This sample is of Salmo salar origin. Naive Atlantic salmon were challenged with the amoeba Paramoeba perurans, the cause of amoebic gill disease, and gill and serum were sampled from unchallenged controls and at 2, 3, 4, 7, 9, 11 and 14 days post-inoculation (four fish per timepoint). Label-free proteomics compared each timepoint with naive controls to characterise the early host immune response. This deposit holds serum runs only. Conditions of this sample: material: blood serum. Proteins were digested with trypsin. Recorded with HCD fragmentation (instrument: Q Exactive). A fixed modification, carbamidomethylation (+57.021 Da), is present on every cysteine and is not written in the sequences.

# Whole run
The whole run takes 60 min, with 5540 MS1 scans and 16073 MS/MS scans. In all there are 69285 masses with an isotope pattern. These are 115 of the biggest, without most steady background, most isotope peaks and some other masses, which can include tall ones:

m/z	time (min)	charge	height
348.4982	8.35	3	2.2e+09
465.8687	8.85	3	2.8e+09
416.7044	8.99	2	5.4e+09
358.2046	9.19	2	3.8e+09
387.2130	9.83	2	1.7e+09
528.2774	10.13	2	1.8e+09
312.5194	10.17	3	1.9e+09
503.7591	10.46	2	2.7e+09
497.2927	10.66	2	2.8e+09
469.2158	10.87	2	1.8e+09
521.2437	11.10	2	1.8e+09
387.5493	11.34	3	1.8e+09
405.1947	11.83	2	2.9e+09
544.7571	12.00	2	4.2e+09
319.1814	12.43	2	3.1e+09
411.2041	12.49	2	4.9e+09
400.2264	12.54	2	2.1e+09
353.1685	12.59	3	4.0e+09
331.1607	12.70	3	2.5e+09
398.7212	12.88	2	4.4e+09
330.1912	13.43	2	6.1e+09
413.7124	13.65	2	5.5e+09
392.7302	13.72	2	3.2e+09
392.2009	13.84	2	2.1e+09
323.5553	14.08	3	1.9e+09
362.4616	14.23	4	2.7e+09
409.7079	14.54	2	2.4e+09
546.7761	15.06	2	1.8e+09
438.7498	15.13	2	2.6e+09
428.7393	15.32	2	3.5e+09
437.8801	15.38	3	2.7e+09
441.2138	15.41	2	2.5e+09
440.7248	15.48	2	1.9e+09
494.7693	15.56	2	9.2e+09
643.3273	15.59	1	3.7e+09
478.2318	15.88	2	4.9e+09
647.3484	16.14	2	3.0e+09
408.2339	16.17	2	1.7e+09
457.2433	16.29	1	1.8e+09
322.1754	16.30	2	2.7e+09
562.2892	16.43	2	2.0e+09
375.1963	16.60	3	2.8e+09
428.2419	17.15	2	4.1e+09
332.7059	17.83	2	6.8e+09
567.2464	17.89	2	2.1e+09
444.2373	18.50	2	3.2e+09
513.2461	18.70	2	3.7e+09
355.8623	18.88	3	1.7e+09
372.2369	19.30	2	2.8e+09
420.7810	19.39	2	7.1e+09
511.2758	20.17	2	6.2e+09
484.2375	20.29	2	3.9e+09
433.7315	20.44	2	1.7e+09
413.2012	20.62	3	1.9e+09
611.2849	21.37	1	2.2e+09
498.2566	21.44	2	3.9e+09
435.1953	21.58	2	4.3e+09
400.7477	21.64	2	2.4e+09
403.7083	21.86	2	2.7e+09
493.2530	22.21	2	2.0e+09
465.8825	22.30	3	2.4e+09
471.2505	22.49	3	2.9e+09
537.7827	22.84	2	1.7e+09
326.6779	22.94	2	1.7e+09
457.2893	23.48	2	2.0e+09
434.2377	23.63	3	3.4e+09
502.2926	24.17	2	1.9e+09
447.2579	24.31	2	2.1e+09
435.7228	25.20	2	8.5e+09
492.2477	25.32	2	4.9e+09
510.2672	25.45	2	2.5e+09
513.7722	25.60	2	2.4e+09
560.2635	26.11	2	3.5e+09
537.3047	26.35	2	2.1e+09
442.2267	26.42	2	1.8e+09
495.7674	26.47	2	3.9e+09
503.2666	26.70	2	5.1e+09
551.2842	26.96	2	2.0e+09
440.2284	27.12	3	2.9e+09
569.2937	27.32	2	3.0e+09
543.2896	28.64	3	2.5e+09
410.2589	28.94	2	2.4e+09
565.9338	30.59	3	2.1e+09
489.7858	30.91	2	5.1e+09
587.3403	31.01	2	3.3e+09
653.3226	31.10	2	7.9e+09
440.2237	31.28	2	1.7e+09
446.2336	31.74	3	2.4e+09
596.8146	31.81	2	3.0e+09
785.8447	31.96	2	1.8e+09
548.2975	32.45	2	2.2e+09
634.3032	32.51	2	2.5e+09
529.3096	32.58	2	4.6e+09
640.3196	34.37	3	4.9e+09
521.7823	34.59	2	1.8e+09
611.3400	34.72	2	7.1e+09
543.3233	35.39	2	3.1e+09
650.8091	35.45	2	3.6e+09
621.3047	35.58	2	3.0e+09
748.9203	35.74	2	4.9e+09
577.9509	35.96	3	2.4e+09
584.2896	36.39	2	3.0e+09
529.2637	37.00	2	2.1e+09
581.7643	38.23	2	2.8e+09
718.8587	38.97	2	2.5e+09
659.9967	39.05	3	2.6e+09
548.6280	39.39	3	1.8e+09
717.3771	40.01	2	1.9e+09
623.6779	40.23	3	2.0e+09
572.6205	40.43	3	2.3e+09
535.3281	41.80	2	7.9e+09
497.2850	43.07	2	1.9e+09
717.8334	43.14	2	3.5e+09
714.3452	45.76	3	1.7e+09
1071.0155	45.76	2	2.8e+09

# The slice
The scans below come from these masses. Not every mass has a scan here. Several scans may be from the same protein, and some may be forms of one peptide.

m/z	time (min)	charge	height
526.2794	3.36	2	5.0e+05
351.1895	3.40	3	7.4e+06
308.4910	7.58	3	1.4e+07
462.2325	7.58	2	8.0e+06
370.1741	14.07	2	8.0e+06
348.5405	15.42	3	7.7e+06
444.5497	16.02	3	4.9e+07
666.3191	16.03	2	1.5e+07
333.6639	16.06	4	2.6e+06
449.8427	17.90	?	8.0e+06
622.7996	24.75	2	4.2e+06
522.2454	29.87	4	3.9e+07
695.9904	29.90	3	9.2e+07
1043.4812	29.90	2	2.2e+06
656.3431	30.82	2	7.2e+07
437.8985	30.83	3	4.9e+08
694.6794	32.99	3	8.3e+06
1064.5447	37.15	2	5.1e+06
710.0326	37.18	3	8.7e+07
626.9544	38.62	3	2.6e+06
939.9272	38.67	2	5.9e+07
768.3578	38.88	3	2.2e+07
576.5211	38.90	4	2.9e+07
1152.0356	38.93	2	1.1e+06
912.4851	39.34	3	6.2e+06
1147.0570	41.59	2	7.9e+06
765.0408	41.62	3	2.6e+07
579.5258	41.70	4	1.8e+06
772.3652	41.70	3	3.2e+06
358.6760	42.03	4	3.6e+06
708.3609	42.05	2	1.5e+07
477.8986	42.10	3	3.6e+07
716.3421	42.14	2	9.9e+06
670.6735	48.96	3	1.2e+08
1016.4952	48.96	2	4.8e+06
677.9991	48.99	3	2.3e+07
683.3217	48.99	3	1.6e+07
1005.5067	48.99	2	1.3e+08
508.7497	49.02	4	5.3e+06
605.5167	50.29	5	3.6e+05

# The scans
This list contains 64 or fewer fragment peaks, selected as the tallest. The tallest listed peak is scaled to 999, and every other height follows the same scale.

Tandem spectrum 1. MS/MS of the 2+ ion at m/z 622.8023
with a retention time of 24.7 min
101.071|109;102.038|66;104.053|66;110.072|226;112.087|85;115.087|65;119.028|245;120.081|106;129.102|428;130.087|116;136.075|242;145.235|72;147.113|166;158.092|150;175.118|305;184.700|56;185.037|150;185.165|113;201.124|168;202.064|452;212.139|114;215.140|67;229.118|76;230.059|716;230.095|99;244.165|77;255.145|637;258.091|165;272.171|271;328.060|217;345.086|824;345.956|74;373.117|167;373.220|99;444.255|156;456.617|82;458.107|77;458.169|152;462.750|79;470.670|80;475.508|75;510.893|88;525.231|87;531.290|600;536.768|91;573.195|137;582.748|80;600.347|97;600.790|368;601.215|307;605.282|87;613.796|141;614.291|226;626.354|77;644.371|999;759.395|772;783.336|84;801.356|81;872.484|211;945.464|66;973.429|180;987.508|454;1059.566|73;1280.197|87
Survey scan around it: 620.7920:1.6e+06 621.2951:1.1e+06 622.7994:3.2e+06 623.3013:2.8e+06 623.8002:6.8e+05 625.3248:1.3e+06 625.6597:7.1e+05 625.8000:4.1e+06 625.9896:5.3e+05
Fragment matches: none
Possible identities: none found

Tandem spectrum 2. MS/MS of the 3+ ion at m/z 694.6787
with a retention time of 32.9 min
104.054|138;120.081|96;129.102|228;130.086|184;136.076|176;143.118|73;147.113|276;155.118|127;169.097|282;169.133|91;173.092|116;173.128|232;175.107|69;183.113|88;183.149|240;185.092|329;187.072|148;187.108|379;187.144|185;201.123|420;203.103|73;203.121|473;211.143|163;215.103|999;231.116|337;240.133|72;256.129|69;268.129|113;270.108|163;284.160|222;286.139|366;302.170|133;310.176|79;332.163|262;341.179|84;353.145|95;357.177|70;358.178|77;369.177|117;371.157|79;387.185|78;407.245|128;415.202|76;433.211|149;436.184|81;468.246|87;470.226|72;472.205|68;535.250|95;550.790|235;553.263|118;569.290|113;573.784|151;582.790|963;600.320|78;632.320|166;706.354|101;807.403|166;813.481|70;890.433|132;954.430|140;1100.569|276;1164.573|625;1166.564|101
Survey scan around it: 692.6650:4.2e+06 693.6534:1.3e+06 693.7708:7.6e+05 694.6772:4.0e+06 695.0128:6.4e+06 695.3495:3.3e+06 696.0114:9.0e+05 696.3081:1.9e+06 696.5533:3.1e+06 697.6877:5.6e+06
Fragment matches:
b2 215.103
y10++ 582.790
y10 1164.573
internal-VM-CO 203.121
internal-TV 201.123
a2 187.108
b3 286.139
internal-VM 231.116
internal-TT-H2O 185.092
y1 147.113
y10-CH4SO 1100.569
internal-TVM 332.163
internal-PL-CO 183.149
y10-CH4SO++ 550.790
internal-TV-CO 173.128
y1-H2O 129.102
internal-TTV-H2O 284.160
y1-NH3 130.086
Imm-Y 136.076
y11++ 632.320
y7 807.403
internal-PL 211.143
y10-H2O++ 573.784
internal-TTVM 433.211
internal-DA 187.072
y8 954.430
Imm-M 104.054
internal-TTV 302.170
y16-NH3++ 890.433
b4-H2O 369.177
internal-AT 173.092
b3-H2O 268.129
y5 569.290
y6 706.354
internal-TV-H2O 183.113
y4 468.246
y2 310.176
b4 387.185
y11-CH4SO++ 600.320
internal-PLM[+15.9949] 358.178
internal-TT 203.103
b5-H2O 470.226
internal-TT-CO 175.107
Possible identities: {"VDATTTVMVPLM[+15.9949]THTGTYK": 0.99}
Source protein: Angiotensinogen (ANGT, B5X4A7)

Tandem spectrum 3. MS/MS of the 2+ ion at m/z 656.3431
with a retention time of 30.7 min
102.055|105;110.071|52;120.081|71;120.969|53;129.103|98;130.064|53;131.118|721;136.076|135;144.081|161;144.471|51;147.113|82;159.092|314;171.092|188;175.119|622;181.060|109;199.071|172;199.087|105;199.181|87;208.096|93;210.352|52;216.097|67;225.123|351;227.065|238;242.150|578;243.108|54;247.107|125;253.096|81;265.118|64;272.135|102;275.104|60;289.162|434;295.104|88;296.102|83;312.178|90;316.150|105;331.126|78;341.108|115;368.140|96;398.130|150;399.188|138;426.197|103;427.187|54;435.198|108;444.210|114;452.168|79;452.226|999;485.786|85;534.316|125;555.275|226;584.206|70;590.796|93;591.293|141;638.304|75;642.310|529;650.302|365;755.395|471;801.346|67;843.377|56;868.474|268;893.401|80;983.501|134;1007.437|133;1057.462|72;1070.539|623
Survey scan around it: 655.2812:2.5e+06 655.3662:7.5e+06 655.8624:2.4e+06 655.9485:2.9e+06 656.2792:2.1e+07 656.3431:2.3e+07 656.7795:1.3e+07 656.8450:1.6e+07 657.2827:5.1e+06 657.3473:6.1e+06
Fragment matches:
y9 1070.539
y1 175.119
b2 242.150
y5 642.310
y6 755.395
b2-NH3 225.123
Imm-W 159.092
y7 868.474
y4 555.275
y10-NH3++ 591.293
y8 983.501
b4 444.210
internal-SDI 316.150
b4-H2O 426.197
y10-H2O++ 590.796
y2 312.178
internal-QSD 331.126
internal-QS 216.097
b4-NH3 427.187
Imm-H 110.071
Possible identities: {"LQSDIISGWHR": 0.99}
Source protein: Angiotensinogen (ANGT, B5X4A7)

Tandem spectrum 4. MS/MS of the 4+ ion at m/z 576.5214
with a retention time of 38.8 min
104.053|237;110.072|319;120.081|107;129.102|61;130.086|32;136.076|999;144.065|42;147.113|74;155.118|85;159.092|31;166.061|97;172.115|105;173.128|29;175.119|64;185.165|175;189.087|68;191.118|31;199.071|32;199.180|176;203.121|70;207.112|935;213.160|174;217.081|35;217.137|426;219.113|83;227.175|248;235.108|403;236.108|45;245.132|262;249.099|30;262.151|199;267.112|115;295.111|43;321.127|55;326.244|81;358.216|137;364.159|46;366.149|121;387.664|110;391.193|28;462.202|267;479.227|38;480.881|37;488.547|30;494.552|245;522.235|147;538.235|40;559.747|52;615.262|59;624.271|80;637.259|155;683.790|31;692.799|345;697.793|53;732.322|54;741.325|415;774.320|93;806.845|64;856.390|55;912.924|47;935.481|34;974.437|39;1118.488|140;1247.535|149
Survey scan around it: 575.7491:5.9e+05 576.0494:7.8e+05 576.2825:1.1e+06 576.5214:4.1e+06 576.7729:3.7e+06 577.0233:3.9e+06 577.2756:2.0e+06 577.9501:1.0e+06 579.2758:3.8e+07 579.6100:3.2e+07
Fragment matches:
Imm-Y 136.076
a2 207.112
internal-ML-CO 217.137
y13++ 741.325
b2 235.108
y12++ 692.799
Imm-H 110.072
y12+++ 462.202
internal-ML 245.132
internal-LL 227.175
y13+++ 494.552
Imm-M 104.053
y2 262.151
internal-LL-CO 199.180
internal-LV-CO 185.165
internal-LV 213.160
y5 637.259
y11 1247.535
y4 522.235
y10 1118.488
internal-MLL 358.216
b3 366.149
y6++ 387.664
y6 774.320
internal-LLV 326.244
y11++ 624.271
internal-ES-CO 189.087
y14++ 806.845
y1 175.119
y11-H2O++ 615.262
y15++ 856.390
y13-H2O++ 732.322
y10++ 559.747
y16++ 912.924
internal-PHE 364.159
internal-YM 295.111
y14+++ 538.235
y8 974.437
b4 479.227
internal-ES 217.081
internal-ES-H2O 199.071
y12-H2O++ 683.790
y3 391.193
Possible identities: {"AYMLLVMPHEGSSLHDMESR": 0.99}
Source protein: Angiotensinogen (ANGT, B5X4A7)

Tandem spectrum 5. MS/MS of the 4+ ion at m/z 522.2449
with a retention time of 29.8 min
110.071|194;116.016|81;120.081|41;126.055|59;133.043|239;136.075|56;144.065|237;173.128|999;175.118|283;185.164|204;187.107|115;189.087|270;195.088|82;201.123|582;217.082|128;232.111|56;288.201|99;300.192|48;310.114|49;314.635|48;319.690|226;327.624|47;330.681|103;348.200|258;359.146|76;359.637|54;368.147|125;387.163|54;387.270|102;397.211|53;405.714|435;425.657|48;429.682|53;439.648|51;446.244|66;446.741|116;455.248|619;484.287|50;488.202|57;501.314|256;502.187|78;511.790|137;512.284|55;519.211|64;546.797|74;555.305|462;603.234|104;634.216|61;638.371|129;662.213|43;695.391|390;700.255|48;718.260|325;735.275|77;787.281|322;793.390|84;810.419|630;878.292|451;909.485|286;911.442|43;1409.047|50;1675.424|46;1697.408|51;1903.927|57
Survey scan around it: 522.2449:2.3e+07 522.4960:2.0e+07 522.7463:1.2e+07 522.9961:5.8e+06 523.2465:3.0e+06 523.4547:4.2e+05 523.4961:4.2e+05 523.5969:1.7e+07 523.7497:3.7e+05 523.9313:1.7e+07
Fragment matches:
internal-SL-CO 173.128
y7 810.419
y8++ 455.248
internal-SL 201.123
y10++ 555.305
b7 878.292
y7++ 405.714
y6 695.391
b6 718.260
y8 909.485
y1 175.118
a2 189.087
y6++ 348.200
y4 501.314
Imm-C(cam) 133.043
y5++ 319.690
Imm-H 110.071
y9++ 511.790
y5 638.371
b2 217.082
internal-VS 187.107
b5 603.234
y3 387.270
y2 288.201
y7-NH3 793.390
internal-GH 195.088
internal-DRDD 502.187
y10-NH3++ 546.797
y8-H2O++ 446.244
b4 488.202
internal-DRD 387.163
b6++ 359.637
b7++ 439.648
y4-NH3 484.287
internal-DGH 310.114
b6-H2O 700.255
internal-VSL 300.192
Possible identities: {"DTDRDDCVSLVDGHNVLR": 0.99}
Source protein: Angiotensinogen (ANGT, B5X4A7)

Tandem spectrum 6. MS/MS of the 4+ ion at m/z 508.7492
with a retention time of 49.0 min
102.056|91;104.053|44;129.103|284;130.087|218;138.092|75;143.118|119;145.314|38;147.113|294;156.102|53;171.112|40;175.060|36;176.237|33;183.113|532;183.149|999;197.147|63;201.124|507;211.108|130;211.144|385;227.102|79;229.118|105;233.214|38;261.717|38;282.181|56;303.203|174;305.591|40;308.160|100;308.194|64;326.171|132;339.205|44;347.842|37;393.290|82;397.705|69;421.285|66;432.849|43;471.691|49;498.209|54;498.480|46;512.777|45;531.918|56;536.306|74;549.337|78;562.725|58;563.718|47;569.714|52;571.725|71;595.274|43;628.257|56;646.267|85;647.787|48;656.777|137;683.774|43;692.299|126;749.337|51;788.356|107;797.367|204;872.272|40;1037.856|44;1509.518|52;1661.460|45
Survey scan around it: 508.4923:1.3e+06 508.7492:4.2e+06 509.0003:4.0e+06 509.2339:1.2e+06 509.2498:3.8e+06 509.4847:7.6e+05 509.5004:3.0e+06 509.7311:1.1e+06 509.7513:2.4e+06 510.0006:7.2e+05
Fragment matches:
a2 201.124
y1 147.113
y1-H2O 129.103
y1-NH3 130.087
y16++ 797.367
y3 303.203
y13++ 656.777
b3 326.171
b2-H2O 211.108
y14++ 692.299
y16-H2O++ 788.356
b2 229.118
b3-H2O 308.160
a1 102.056
internal-PLPIAG 549.337
b5 536.306
y11++ 571.725
internal-PLP 308.194
y11-H2O++ 562.725
internal-PIA 282.181
y10-H2O++ 498.209
y9++ 471.691
y13-H2O++ 647.787
Imm-M 104.053
Possible identities: {"EVPLPIAGIEAGMCGPDGVK plus a sodium ion in place of a proton (+21.982 Da), site not determined": 0.90}
Source protein: Hemopexin (hpxb, A0A1S3MVQ2)

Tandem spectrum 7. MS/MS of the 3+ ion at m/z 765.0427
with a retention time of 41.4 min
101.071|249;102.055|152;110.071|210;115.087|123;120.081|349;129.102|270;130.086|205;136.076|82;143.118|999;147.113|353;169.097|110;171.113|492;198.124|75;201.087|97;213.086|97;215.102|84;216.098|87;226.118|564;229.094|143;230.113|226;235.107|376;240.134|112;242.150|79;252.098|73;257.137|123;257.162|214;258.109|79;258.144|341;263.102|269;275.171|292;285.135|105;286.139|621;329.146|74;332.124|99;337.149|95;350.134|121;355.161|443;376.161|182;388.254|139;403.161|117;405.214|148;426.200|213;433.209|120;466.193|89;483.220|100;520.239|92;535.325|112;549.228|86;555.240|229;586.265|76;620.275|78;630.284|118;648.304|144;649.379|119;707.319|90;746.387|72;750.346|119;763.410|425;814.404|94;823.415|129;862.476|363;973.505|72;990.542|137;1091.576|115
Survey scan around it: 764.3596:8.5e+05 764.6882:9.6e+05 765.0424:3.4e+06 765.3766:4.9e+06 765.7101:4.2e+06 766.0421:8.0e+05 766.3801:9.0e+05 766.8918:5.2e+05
Fragment matches:
a2 143.118
b3 286.139
internal-QP 226.118
b2 171.113
internal-PQE 355.161
y6 763.410
internal-FS 235.107
y7 862.476
y1 147.113
Imm-F 120.081
a3 258.144
y2 275.171
y1-H2O 129.102
internal-DF 263.102
Imm-Q 101.071
internal-PQEAE 555.240
internal-TQ 230.113
y2-H2O 257.162
internal-PQEA 426.200
y1-NH3 130.086
internal-NNF 376.161
Imm-E 102.055
a4 405.214
b6 648.304
internal-NN 229.094
y3 388.254
y8 990.542
y14++ 823.415
internal-DFS 350.134
b4 433.209
b6-H2O 630.284
y9 1091.576
y4 535.325
internal-QPQE 483.220
internal-DFS-H2O 332.124
internal-EA 201.087
internal-PQE-H2O 337.149
y14-H2O++ 814.404
b5 520.239
internal-SQ 216.098
internal-VD 215.102
internal-QE 258.109
internal-IQ 242.150
internal-QP-CO 198.124
internal-QEA 329.146
y8-NH3 973.505
y6-NH3 746.387
Possible identities: {"AVDFSQPQEAETQVNNFIQK": 0.99}
Source protein: Angiotensinogen (ANGT, B5X4A7)

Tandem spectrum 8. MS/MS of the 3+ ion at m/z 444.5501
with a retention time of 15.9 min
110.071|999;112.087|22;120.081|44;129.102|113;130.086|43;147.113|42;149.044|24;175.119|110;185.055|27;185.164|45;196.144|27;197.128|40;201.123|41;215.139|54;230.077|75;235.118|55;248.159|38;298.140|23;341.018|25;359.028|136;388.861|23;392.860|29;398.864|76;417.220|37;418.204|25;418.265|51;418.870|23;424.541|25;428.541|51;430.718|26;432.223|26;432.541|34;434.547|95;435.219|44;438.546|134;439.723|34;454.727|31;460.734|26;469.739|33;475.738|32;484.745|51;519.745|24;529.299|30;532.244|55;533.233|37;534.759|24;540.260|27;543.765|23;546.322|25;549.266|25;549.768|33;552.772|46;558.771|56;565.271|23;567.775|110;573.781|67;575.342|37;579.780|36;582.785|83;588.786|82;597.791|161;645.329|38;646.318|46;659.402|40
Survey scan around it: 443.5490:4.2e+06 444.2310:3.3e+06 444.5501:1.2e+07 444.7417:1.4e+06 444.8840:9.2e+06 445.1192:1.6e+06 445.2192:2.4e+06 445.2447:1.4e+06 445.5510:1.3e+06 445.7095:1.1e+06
Fragment matches:
prec-H2O+++ 438.546
y1 175.119
y4 532.244
y5 645.329
y3 417.220
b5 533.233
Imm-R-NH3 112.087
Possible identities: {"KEM[+15.9949]GAPGLDNQR": 0.90}
Source protein: Zinc finger protein 217 (LOC106572633, A0ABM3D0B8)

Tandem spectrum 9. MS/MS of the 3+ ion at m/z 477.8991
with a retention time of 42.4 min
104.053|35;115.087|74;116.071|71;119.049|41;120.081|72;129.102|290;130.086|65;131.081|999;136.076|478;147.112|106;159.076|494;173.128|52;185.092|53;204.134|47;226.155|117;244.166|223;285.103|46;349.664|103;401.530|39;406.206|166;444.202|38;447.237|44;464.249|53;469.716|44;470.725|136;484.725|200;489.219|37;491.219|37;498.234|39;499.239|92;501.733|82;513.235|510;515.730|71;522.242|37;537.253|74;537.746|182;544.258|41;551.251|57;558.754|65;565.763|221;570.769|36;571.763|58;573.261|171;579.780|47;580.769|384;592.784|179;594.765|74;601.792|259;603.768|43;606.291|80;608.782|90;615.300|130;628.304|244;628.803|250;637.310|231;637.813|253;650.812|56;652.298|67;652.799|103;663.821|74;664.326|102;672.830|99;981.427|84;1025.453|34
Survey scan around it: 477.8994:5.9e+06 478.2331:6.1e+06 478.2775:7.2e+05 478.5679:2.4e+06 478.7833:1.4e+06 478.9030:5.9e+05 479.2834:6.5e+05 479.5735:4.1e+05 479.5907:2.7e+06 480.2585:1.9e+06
Fragment matches:
a2 131.081
b2 159.076
Imm-Y 136.076
y1-H2O 129.102
y10++ 601.792
y11++ M+1 637.813
y11-NH3++ 628.803
y11-H2O++ 628.304
y11++ 637.310
y2 244.166
y10-H2O++ 592.784
y8-H2O++ 470.725
y2-H2O 226.155
y1 147.112
y12-H2O++ M+1 664.326
y12++ 672.830
y12-H2O++ 663.821
Imm-F 120.081
y1-NH3 130.086
y4 464.249
y9-H2O++ 544.258
y10+++ 401.530
b10 1025.453
Possible identities: {"SAAPFTLIEGYPK with a calcium ion in place of two protons (+37.947 Da) (unlocalised)": 0.90}
Source protein: Hemopexin (hpxb, A0A1S3MVQ2)

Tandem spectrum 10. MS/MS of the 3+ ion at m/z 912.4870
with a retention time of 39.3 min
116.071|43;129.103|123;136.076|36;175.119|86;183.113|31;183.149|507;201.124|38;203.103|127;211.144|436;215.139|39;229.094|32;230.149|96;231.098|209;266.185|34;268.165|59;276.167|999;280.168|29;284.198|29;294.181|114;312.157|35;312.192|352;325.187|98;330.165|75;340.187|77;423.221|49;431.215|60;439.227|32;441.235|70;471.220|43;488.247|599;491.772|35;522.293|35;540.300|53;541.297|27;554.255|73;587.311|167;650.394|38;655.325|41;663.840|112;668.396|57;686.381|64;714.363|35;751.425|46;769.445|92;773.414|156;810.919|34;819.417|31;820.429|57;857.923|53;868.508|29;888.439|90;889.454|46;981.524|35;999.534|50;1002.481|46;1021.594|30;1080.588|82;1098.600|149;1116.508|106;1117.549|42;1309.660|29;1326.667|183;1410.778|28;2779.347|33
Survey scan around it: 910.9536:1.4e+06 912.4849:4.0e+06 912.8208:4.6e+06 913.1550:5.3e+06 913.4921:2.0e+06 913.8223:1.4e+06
Fragment matches:
y2 276.167
y4 488.247
internal-PL-CO 183.149
internal-PL 211.144
internal-PLT 312.192
b2 231.098
y12 1326.667
y5 587.311
y7 773.414
b10 1098.600
a2 203.103
internal-PLT-H2O 294.181
y12++ 663.840
internal-PIN 325.187
internal-TK 230.149
b7 769.445
y8 888.439
y1 175.119
b10-H2O 1080.588
internal-PLE 340.187
b3 330.165
internal-PINND 554.255
b8-NH3++ 441.235
y6 686.381
b4 431.215
internal-PLETV 540.300
b9 999.534
b7-H2O 751.425
y9 1002.481
y4-NH3 471.220
y12-NH3++ 655.325
internal-LT 215.139
internal-VT 201.124
b3-H2O 312.157
y13++ 714.363
b9-H2O 981.524
y15-NH3++ 810.919
internal-NN 229.094
internal-PINN 439.227
y15++ 819.417
internal-VT-H2O 183.113
b5-H2O 541.297
Possible identities: {"TEVTKPLETVPLTPINNDSVVPDTR": 0.99}
Source protein: Angiotensinogen (ANGT, B5X4A7)

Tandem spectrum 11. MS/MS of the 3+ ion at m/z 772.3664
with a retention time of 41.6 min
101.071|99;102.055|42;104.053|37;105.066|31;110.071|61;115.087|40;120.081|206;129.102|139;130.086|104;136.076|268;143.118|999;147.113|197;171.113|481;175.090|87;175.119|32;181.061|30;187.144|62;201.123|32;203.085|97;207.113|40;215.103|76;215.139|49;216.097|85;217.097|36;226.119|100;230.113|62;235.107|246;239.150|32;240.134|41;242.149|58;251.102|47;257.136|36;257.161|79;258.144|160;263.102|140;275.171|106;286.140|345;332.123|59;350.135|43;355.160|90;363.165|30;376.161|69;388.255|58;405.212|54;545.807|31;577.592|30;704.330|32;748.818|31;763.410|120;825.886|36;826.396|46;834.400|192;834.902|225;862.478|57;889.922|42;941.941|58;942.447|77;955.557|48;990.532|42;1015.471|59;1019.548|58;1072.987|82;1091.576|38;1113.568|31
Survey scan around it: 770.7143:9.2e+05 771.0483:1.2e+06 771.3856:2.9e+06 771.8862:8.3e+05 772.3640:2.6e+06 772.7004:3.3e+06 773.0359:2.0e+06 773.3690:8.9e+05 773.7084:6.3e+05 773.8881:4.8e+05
Against scan 7, this peptide measures about 21.97 Da heavier. The peaks in common include that scan's b3, y1, y2, y3, y6, y7, y8 and y9. Moved by the same mass, divided by the ion's charge: scan 7's y14++ to 834.400.
Fragment matches:
a2 143.118
b2 171.113
b3 286.140
internal-FS 235.107
y14++ M+1 834.902
Imm-F 120.081
y1 147.113
y14++ 834.400
a3 258.144
internal-DF 263.102
y1-H2O 129.102
y6 763.410
y2 275.171
y1-NH3 130.086
internal-QP 226.119
Imm-Q 101.071
internal-SQ 216.097
y18++ 1072.987
y2-H2O 257.161
y16++ M+1 942.447
internal-VD 215.103
internal-NNF 376.161
internal-TQ 230.113
y17++ 1015.471
internal-DFS-H2O 332.123
y16++ 941.941
internal-IQ 242.149
y3 388.255
y7 862.478
internal-DFS 350.135
y15-NH3++ 889.922
y8 990.532
Imm-E 102.055
internal-FS-CO 207.113
y9 1091.576
internal-FS-H2O 217.097
y14-NH3++ 825.886
internal-FSQ 363.165
Possible identities: {"AVDFSQPQEAETQVNNFIQK with a sodium ion in place of a proton (+21.982 Da); the site is not settled": 0.90}
Source protein: Angiotensinogen (ANGT, B5X4A7)

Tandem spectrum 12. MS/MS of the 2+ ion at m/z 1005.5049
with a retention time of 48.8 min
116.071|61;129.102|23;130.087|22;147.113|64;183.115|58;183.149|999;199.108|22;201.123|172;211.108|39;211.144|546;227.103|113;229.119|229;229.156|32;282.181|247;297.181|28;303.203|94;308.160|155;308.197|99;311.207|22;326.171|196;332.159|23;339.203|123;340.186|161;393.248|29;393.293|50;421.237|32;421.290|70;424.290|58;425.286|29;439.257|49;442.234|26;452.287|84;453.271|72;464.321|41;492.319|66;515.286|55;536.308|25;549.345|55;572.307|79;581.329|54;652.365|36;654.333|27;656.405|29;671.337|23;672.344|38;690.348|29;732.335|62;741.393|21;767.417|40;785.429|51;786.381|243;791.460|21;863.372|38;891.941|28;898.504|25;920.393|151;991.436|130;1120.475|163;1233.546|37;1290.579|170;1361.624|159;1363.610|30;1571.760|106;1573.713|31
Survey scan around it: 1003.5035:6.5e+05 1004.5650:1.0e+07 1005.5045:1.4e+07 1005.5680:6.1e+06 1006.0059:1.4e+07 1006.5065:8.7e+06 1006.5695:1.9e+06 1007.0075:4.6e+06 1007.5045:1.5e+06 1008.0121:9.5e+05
Relative to scan 6, this peptide measures about 21.97 Da lighter. Recurring here: that scan's b2, b3, b5, y1 and y3. Moved by the same mass, divided by the ion's charge: that scan's y16++ to 786.381.
Fragment matches:
internal-PL-CO 183.149
internal-PL 211.144
internal-PIA 282.181
y16++ 786.381
b2 229.119
b3 326.171
a2 201.123
y13 1290.579
y11 1120.475
y14 1361.624
b3-H2O 308.160
y9 920.393
y10 991.436
internal-PIAG 339.203
y16 1571.760
internal-PLP 308.197
y3 303.203
internal-PIAGI 452.287
y6 572.307
internal-PLPIA 492.319
y1 147.113
y7 732.335
y5 515.286
internal-PIAGIE 581.329
b4 439.257
b2-H2O 211.108
y8 863.372
y12 1233.546
y2-NH3 229.156
b5 536.308
y1-H2O 129.102
y1-NH3 130.087
Possible identities: {"EVPLPIAGIEAGMCGPDGVK": 0.99}
Source protein: Hemopexin (hpxb, A0A1S3MVQ2)

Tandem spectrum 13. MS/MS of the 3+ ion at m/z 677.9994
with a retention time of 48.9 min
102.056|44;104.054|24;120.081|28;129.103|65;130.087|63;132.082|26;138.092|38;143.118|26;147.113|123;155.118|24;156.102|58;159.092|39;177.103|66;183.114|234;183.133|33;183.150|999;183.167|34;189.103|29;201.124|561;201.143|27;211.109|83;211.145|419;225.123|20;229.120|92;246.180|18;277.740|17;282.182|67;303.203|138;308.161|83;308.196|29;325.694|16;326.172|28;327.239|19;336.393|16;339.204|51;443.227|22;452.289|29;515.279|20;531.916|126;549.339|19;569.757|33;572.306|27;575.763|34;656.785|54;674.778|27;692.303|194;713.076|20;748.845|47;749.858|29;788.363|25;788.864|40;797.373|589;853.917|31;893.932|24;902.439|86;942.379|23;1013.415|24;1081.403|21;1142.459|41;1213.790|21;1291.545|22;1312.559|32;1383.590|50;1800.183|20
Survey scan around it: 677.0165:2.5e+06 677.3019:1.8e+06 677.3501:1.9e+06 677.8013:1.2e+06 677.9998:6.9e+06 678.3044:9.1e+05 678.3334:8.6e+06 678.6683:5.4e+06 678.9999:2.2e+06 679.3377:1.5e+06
Same neutral mass and time as scan 6, whose b2, b3, y3, y13++, y14++ and y16++ are here too. So it is probably the same peptide, although on its own this scan gives no match.
Fragment matches: none
Possible identities: none found

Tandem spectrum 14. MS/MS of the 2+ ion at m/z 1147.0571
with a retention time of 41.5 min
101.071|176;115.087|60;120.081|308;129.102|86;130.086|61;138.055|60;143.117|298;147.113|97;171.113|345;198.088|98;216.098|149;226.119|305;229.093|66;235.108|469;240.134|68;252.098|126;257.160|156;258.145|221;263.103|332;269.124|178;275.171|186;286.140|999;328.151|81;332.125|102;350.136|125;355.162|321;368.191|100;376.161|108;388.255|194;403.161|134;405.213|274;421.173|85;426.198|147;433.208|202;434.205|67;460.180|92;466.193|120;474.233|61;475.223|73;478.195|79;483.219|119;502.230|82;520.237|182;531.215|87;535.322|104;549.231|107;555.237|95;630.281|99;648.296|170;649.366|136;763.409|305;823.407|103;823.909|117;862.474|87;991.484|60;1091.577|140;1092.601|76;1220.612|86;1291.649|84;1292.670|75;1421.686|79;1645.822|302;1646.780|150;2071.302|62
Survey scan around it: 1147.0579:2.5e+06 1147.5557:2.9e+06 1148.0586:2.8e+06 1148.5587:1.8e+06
The same neutral mass as scan 7, at another charge and at about the same time. The peaks in common include that scan's y1, y2, y3, y4, y6, y7, y9 and y14++.
Fragment matches:
b3 286.140
internal-FS 235.108
b2 171.113
internal-DF 263.103
internal-PQE 355.162
Imm-F 120.081
internal-QP 226.119
y6 763.409
y14 1645.822
a2 143.117
a4 405.213
a3 258.145
b4 433.208
y3 388.255
y2 275.171
b5 520.237
Imm-Q 101.071
b6 648.296
y2-H2O 257.160
internal-SQ 216.098
internal-PQEA 426.198
y9 1091.577
y5 649.366
internal-DFS 350.136
internal-QPQE 483.219
y14++ M+1 823.909
internal-NNF 376.161
y4 535.322
y14++ 823.407
internal-DFS-H2O 332.125
b6-H2O 630.281
internal-SQ-H2O 198.088
y1 147.113
internal-PQEAE 555.237
y7 862.474
y1-H2O 129.102
y10 1220.612
y11 1291.649
b5-H2O 502.230
internal-DFSQ 478.195
internal-NN 229.093
y1-NH3 130.086
Possible identities: {"AVDFSQPQEAETQVNNFIQK": 0.99}
Source protein: Angiotensinogen (ANGT, B5X4A7)

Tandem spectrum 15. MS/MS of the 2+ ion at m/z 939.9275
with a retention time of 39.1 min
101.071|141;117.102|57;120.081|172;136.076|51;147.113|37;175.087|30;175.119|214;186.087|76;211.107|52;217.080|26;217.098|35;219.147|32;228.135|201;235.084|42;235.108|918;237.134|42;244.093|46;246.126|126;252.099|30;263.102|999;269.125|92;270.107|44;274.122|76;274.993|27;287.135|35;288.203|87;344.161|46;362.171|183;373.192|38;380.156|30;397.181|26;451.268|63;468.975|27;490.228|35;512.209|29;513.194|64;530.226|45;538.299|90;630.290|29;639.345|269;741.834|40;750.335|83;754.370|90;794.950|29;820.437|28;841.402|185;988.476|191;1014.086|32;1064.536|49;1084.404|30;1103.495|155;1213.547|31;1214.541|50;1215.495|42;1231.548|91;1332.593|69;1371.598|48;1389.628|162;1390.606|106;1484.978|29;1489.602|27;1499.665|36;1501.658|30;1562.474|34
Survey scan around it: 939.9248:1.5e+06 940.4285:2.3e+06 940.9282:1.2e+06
Fragment matches:
b2 263.102
a2 235.108
y5 639.345
y1 175.119
internal-VQ 228.135
y8 988.476
y7 841.402
b3 362.171
Imm-F 120.081
y12 1389.628
y9 1103.495
Imm-Q 101.071
internal-QGT-H2O 269.125
y10 1231.548
y6 754.370
y4 538.299
y2 288.203
y13-H2O++ 750.335
internal-QG 186.087
y11 1332.593
y3 451.268
Imm-Y 136.076
y10-NH3 1214.541
y12-H2O 1371.598
internal-QD 244.093
b3-H2O 344.161
b5-NH3 530.226
y13-H2O 1499.665
b4 490.228
internal-QGT 287.135
y10-H2O 1213.547
b6-H2O 630.290
internal-DT 217.080
Possible identities: {"DFVQGTQDFSDTSYIR": 0.99}
Source protein: Angiotensinogen (ANGT, B5X4A7)

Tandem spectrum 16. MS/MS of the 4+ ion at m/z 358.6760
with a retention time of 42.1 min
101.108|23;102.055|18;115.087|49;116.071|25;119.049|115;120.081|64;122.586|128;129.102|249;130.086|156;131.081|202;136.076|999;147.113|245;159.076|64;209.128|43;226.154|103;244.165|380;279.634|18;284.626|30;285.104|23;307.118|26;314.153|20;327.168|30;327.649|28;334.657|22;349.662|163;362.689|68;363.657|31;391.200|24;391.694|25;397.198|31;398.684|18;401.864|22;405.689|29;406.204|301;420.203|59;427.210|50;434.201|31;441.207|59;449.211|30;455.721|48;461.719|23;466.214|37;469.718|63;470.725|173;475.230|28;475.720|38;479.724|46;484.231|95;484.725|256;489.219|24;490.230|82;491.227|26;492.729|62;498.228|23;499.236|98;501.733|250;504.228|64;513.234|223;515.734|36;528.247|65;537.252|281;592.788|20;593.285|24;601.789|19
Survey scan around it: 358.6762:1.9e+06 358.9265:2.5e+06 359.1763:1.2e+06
Same neutral mass as scan 9, in a different charge state and at about the same time. Recurring here: scan 9's b2, y1, y2 and y10++.
Fragment matches:
Imm-Y 136.076
y2 244.165
y1-H2O 129.102
y1 147.113
a2 131.081
y8-H2O++ 470.725
y1-NH3 130.086
y2++ 122.586
y2-H2O 226.154
b2 159.076
Imm-F 120.081
y7-H2O++ 420.203
y6-H2O++ 363.657
b4 327.168
y5-H2O++ 307.118
y10-H2O++ M+1 593.285
Imm-K 101.108
y10-H2O++ 592.788
y10++ 601.789
Possible identities: {"SAAPFTLIEGYPK + a calcium ion in place of two protons (+37.947 Da) (site open)": 0.90}
Source protein: Hemopexin (hpxb, A0A1S3MVQ2)

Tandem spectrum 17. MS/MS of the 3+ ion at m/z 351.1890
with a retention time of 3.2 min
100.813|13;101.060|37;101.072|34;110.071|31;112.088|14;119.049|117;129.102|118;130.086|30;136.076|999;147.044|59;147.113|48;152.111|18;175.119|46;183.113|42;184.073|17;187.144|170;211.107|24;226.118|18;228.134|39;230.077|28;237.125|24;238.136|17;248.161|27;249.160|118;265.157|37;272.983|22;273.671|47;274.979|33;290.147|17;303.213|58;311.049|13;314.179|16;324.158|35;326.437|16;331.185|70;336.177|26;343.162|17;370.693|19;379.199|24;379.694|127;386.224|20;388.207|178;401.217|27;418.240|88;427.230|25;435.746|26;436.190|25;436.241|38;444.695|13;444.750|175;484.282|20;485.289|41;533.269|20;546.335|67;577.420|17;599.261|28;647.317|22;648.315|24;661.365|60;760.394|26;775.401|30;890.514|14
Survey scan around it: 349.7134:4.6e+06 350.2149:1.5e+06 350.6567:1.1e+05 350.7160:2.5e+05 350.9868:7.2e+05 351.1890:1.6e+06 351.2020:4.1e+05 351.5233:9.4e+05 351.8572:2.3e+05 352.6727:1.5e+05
Fragment matches:
Imm-Y 136.076
y6++ 388.207
y7++ 444.750
y6-NH3++ 379.694
a2 249.160
y1-H2O 129.102
y3 418.240
y5++ 331.185
y4 546.335
y5 661.365
y2 303.213
y1 147.113
y4++ 273.671
internal-LN 228.134
y7-NH3++ 436.241
y4-NH3++ 265.157
y6 775.401
y1-NH3 130.086
internal-ND 230.077
y3-NH3 401.217
y7-H2O++ 435.746
y6-H2O++ 379.199
y2++ 152.111
internal-LND 343.162
Imm-R-NH3 112.088
Possible identities: {"YLNDKDRK": 0.99}
Source protein: Angiotensinogen (ANGT, B5X4A7)

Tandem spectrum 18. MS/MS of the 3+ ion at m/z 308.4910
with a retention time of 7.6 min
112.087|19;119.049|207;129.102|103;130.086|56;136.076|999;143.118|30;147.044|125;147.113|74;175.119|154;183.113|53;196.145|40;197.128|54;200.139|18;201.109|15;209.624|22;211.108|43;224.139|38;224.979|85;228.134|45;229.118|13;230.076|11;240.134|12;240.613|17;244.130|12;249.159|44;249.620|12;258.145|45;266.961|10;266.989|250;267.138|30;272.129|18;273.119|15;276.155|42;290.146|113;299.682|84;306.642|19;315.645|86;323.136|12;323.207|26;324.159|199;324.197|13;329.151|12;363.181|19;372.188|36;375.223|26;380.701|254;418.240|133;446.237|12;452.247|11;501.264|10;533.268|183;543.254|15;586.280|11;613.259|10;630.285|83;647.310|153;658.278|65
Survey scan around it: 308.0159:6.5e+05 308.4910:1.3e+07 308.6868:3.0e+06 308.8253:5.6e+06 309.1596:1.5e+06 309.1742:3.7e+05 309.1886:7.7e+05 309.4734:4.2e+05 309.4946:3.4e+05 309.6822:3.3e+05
Relative to scan 17, this peptide measures about 128.09 Da lighter. Shifted by that mass, divided by the ion's charge: scan 17's y2 to 175.119 (y1 here), y3 to 290.146 (y2 here), y4 to 418.240 (y3 here), y4++ to 209.624 (y3++ here), y5 to 533.268 (y4 here).
Fragment matches:
Imm-Y 136.076
y6++ 380.701
y5++ 324.159
y4 533.268
y1 175.119
y5 647.310
y3 418.240
y2 290.146
y5-NH3++ 315.645
y5-NH3 630.285
internal-LN 228.134
a2 249.159
y6-NH3++ 372.188
y4++ 267.138
y3++ 209.624
Imm-R-NH3 112.087
internal-LN-CO 200.139
y3-NH3++ 201.109
y2-NH3 273.119
internal-DK 244.130
internal-ND 230.076
Possible identities: {"YLNDKDR": 0.99}
Source protein: Angiotensinogen (ANGT, B5X4A7)

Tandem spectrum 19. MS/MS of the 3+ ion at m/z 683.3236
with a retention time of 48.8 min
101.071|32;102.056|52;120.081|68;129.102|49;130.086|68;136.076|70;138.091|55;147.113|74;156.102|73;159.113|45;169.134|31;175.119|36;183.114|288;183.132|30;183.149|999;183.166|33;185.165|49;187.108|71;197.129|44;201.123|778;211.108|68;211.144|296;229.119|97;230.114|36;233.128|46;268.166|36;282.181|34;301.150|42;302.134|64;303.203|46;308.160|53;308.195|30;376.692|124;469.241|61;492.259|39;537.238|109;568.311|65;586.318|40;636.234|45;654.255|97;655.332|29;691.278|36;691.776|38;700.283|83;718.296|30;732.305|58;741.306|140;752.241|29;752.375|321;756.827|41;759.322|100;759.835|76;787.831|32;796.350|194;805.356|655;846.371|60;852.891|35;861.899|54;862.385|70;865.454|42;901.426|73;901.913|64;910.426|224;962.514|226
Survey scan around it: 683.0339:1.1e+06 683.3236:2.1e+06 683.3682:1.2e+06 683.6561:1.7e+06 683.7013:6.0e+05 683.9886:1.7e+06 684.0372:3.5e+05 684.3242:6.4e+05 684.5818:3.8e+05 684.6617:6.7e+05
Fragment matches:
a2 201.123
y16++ 805.356
y18++ 910.426
y16-H2O++ 796.350
b2 229.119
y14++ 700.283
y1 147.113
y18-H2O++ 901.426
b2-H2O 211.108
y1-NH3 130.086
y18-NH3++ 901.913
y17++ 861.899
b3-H2O 308.160
a1 102.056
y1-H2O 129.102
y3 303.203
y15++ 756.827
y14-NH3++ 691.776
y14-H2O++ 691.278
y17-H2O++ 852.891
internal-PIA 282.181
internal-PLP 308.195
Possible identities: {"EVPLPIAGIEAGMCGPDGVK with a potassium ion in place of a proton (+37.956 Da) (unlocalised)": 0.40, "none of these": 0.60}
Source protein: Hemopexin (hpxb, A0A1S3MVQ2), if the peptide is right

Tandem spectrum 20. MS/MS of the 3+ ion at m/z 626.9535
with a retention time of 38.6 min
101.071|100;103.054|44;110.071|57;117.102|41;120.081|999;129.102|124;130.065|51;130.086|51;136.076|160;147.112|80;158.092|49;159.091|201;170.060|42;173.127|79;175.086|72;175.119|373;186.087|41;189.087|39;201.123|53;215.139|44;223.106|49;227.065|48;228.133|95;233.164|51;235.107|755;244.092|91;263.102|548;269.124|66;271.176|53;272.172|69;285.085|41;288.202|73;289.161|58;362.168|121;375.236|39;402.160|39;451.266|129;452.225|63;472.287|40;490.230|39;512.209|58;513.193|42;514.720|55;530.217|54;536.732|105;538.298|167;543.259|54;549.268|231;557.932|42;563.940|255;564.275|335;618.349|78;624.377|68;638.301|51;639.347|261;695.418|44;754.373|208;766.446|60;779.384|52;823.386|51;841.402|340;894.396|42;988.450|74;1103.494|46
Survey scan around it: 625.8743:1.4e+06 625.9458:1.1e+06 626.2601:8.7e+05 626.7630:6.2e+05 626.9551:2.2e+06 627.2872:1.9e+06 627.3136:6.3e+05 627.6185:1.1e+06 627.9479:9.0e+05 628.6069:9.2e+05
Same neutral mass as scan 15, in a different charge state and at about the same time. Recurring here: that scan's y1, y2, y3, y4, y5, y6, y7 and y9.
Fragment matches:
Imm-F 120.081
a2 235.107
b2 263.102
y1 175.119
y7 841.402
y5 639.347
y6 754.373
y4 538.298
Imm-Y 136.076
y3 451.266
b3 362.168
Imm-Q 101.071
internal-VQ 228.133
internal-QD 244.092
y2 288.202
b5-NH3 530.217
y2-NH3 271.176
y7-H2O 823.386
y1-NH3 158.092
y9 1103.494
internal-QG 186.087
b4 490.230
internal-TS 189.087
internal-GTQD 402.160
Possible identities: {"DFVQGTQDFSDTSYIR": 0.99}
Source protein: Angiotensinogen (ANGT, B5X4A7)

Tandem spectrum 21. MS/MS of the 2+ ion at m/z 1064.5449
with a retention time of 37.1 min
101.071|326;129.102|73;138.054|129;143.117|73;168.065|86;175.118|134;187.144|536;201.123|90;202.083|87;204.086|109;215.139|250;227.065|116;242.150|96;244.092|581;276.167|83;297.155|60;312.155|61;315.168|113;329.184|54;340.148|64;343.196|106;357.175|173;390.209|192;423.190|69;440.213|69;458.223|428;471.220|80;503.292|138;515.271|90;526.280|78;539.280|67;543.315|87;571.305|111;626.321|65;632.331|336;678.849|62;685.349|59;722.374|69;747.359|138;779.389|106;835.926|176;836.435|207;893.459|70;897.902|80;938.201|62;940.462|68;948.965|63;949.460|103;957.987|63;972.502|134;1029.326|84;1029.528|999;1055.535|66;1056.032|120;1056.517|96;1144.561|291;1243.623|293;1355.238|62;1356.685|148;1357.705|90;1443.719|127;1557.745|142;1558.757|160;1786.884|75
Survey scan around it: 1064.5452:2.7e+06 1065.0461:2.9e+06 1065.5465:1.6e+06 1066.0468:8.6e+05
Fragment matches:
y9 1029.528
internal-QD 244.092
a2 187.144
b4 458.223
y5 632.331
Imm-Q 101.071
y11 1243.623
y10 1144.561
b2 215.139
y15++ M+1 836.435
y3 390.209
y15++ 835.926
internal-LQD 357.175
y12 1356.685
y6 747.359
y4 503.292
y1 175.118
y8 972.502
y13 1443.719
prec-NH3++ 1056.032
internal-INS 315.168
b5 571.305
y14++ 779.389
b3 343.196
y17-NH3++ M+1 949.460
internal-LQ 242.150
internal-SL 201.123
y9++ 515.271
internal-NS 202.083
a5 543.315
y2 276.167
internal-QDIN 471.220
y16++ 893.459
b4-H2O 440.213
y13++ 722.374
prec-H2O++ 1055.535
y17-NH3++ 948.965
y12++ 678.849
internal-INS-H2O 297.155
b6 685.349
Possible identities: {"TLQDINSLVDGPKDEINTR": 0.99}
Source protein: Angiotensinogen (ANGT, B5X4A7)

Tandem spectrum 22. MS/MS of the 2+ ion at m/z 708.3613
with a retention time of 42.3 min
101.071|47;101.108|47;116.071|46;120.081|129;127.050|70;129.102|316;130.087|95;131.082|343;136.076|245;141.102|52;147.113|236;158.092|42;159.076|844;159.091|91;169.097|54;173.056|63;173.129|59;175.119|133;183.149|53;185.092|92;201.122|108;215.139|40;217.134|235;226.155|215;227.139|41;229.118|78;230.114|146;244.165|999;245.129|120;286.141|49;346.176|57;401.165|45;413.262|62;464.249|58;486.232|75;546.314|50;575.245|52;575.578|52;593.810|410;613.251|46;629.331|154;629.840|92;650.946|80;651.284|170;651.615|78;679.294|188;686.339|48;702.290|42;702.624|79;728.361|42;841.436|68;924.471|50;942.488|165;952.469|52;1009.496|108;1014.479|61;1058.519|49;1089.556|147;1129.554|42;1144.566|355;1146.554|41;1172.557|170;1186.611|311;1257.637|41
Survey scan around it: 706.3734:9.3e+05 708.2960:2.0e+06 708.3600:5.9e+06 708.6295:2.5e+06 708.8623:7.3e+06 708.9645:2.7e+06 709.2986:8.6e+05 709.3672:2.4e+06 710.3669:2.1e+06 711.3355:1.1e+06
Compared with scan 16, this peptide measures about 15.97 Da lighter. The peaks in common include that scan's b2, y1 and y2. Shifted by that mass, divided by the ion's charge: scan 16's y10++ to 593.810.
Fragment matches:
y2 244.165
b2 159.076
y10++ 593.810
a11 1144.566
a2 131.082
y1-H2O 129.102
y10 1186.611
Imm-Y 136.076
y1 147.113
internal-PF-CO 217.134
y2-H2O 226.155
b11 1172.557
y8 942.488
y11++ 629.331
y9 1089.556
b3 230.114
Imm-F 120.081
internal-PF 245.129
b10 1009.496
y1-NH3 130.087
y7 841.436
y4 464.249
internal-PFT 346.176
internal-AP 169.097
b9 952.469
internal-AP-CO 141.102
y8-H2O 924.471
Imm-K 101.108
y6 728.361
y2-NH3 227.139
y11 1257.637
internal-TL 215.139
Possible identities: {"SAAPFTLIEGYPK, carrying a sodium ion in place of a proton (+21.982 Da) at an undetermined site": 0.90}
Source protein: Hemopexin (hpxb, A0A1S3MVQ2)

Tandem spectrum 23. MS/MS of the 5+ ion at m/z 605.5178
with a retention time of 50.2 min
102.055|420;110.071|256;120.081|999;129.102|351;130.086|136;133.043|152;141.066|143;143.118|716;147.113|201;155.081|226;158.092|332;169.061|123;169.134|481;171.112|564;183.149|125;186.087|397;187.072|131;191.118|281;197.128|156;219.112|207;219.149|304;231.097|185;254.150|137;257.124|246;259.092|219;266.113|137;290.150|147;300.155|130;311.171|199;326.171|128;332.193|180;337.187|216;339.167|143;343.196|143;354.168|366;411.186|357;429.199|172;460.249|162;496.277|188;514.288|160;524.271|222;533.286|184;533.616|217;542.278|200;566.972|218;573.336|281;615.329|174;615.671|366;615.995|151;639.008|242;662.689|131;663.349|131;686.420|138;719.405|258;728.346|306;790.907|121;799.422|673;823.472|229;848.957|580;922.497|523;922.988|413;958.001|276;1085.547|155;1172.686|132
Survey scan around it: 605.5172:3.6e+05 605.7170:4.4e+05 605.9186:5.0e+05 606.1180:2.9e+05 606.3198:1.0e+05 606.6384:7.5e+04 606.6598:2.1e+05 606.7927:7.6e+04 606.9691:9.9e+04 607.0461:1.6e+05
Fragment matches:
Imm-F 120.081
internal-LG-CO 143.118
y14++ 799.422
y15++ 848.957
internal-LG 171.112
y16++ 922.497
internal-PV-CO 169.134
a1 102.055
internal-NA 186.087
b3-H2O 354.168
b4-H2O 411.186
y1-H2O 129.102
internal-NA-CO 158.092
b7 728.346
internal-AF-CO 191.118
y5 573.336
y17++ 958.001
y13++ 719.405
Imm-H 110.071
internal-NAA 257.124
y17+++ 639.008
y7 823.472
internal-GP 155.081
b5-H2O 524.271
b2 259.092
y14+++ M+1 533.616
internal-AF 219.112
y1 147.113
b5 542.278
internal-PVN 311.171
a2 231.097
y14+++ 533.286
y3 332.193
y16+++ 615.329
b4 429.199
y4 460.249
a5 514.288
internal-PV 197.128
Imm-C(cam) 133.043
internal-AAF 290.150
y6 686.420
internal-GPV 254.150
y1-NH3 130.086
y10 1172.686
internal-EG 187.072
y18+++ 662.689
internal-ELG 300.155
internal-EG-H2O 169.061
y14-NH3++ 790.907
Possible identities: {"EELGIEGPVNAAFVCAGHHIVHIIQGQK": 0.99}
Source protein: Hemopexin (hpxb, A0A1S3MVQ2)

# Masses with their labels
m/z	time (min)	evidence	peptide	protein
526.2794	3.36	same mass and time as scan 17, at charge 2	YLNDKDRK	ANGT
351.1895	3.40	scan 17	YLNDKDRK	ANGT
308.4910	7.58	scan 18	YLNDKDR	ANGT
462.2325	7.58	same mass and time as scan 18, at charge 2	YLNDKDR	ANGT
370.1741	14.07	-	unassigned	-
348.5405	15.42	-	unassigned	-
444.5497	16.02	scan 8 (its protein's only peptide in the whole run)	KEM[+15.9949]GAPGLDNQR	Zinc finger protein 217 (A0ABM3D0B8) (rests on one peptide)
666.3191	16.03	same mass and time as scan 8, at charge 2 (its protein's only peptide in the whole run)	KEM[+15.9949]GAPGLDNQR	Zinc finger protein 217 (A0ABM3D0B8) (rests on one peptide)
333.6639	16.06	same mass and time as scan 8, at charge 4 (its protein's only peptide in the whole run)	KEM[+15.9949]GAPGLDNQR	Zinc finger protein 217 (A0ABM3D0B8) (rests on one peptide)
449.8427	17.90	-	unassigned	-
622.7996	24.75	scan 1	unassigned	-
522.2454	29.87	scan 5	DTDRDDCVSLVDGHNVLR	ANGT
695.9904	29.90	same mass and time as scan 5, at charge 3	DTDRDDCVSLVDGHNVLR	ANGT
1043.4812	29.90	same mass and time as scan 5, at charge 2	DTDRDDCVSLVDGHNVLR	ANGT
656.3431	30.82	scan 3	LQSDIISGWHR	ANGT
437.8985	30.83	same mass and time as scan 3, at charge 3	LQSDIISGWHR	ANGT
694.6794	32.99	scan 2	VDATTTVMVPLM[+15.9949]THTGTYK	ANGT
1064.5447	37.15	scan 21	TLQDINSLVDGPKDEINTR	ANGT
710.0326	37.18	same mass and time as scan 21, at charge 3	TLQDINSLVDGPKDEINTR	ANGT
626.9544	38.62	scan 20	DFVQGTQDFSDTSYIR	ANGT
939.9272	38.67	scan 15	DFVQGTQDFSDTSYIR	ANGT
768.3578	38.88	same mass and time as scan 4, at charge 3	AYMLLVMPHEGSSLHDMESR	ANGT
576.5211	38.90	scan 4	AYMLLVMPHEGSSLHDMESR	ANGT
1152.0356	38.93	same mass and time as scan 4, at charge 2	AYMLLVMPHEGSSLHDMESR	ANGT
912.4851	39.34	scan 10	TEVTKPLETVPLTPINNDSVVPDTR	ANGT
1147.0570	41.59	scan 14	AVDFSQPQEAETQVNNFIQK	ANGT
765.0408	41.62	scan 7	AVDFSQPQEAETQVNNFIQK	ANGT
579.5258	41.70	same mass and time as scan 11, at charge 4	AVDFSQPQEAETQVNNFIQK with a sodium ion in place of a proton (+21.982 Da); the site is not settled	ANGT
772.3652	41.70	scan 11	AVDFSQPQEAETQVNNFIQK plus a sodium ion in place of a proton (+21.982 Da), site not determined	ANGT
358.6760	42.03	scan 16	SAAPFTLIEGYPK with a calcium ion in place of two protons (+37.947 Da) (unlocalised)	hpxb
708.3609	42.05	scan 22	SAAPFTLIEGYPK, carrying a sodium ion in place of a proton (+21.982 Da) at an undetermined site	hpxb
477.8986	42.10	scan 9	SAAPFTLIEGYPK + a calcium ion in place of two protons (+37.947 Da) (site open)	hpxb
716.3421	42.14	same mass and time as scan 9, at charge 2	SAAPFTLIEGYPK plus a calcium ion in place of two protons (+37.947 Da), site not determined	hpxb
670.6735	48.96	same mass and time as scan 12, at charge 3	EVPLPIAGIEAGMCGPDGVK	hpxb
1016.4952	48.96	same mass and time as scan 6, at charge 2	EVPLPIAGIEAGMCGPDGVK and a sodium ion in place of a proton (+21.982 Da), position not fixed by the fragments	hpxb
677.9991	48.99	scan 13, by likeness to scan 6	EVPLPIAGIEAGMCGPDGVK + a sodium ion in place of a proton (+21.982 Da) (site open)	hpxb
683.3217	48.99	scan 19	EVPLPIAGIEAGMCGPDGVK with a potassium ion in place of a proton (+37.956 Da); the site is not settled (only a guess)	hpxb, if the peptide is right
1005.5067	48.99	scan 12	EVPLPIAGIEAGMCGPDGVK	hpxb
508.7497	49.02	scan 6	EVPLPIAGIEAGMCGPDGVK and a sodium ion in place of a proton (+21.982 Da), position not fixed by the fragments	hpxb
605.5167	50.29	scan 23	EELGIEGPVNAAFVCAGHHIVHIIQGQK	hpxb

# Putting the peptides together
- Scans 2, 3, 4, 5, 7, 10, 11, 14, 15, 17, 18, 20 and 21: 10 peptides of Angiotensinogen (ANGT, B5X4A7). These scans cover residues 42-66, 144-180, 194-229, 276-302 and 314-344 of its 459 residues.
- Scans 6, 9, 12, 16, 22 and 23: 3 peptides of Hemopexin (hpxb, A0A1S3MVQ2). These scans cover residues 325-337, 341-368 and 384-403 of its 440 residues. Scan 19 may belong here too.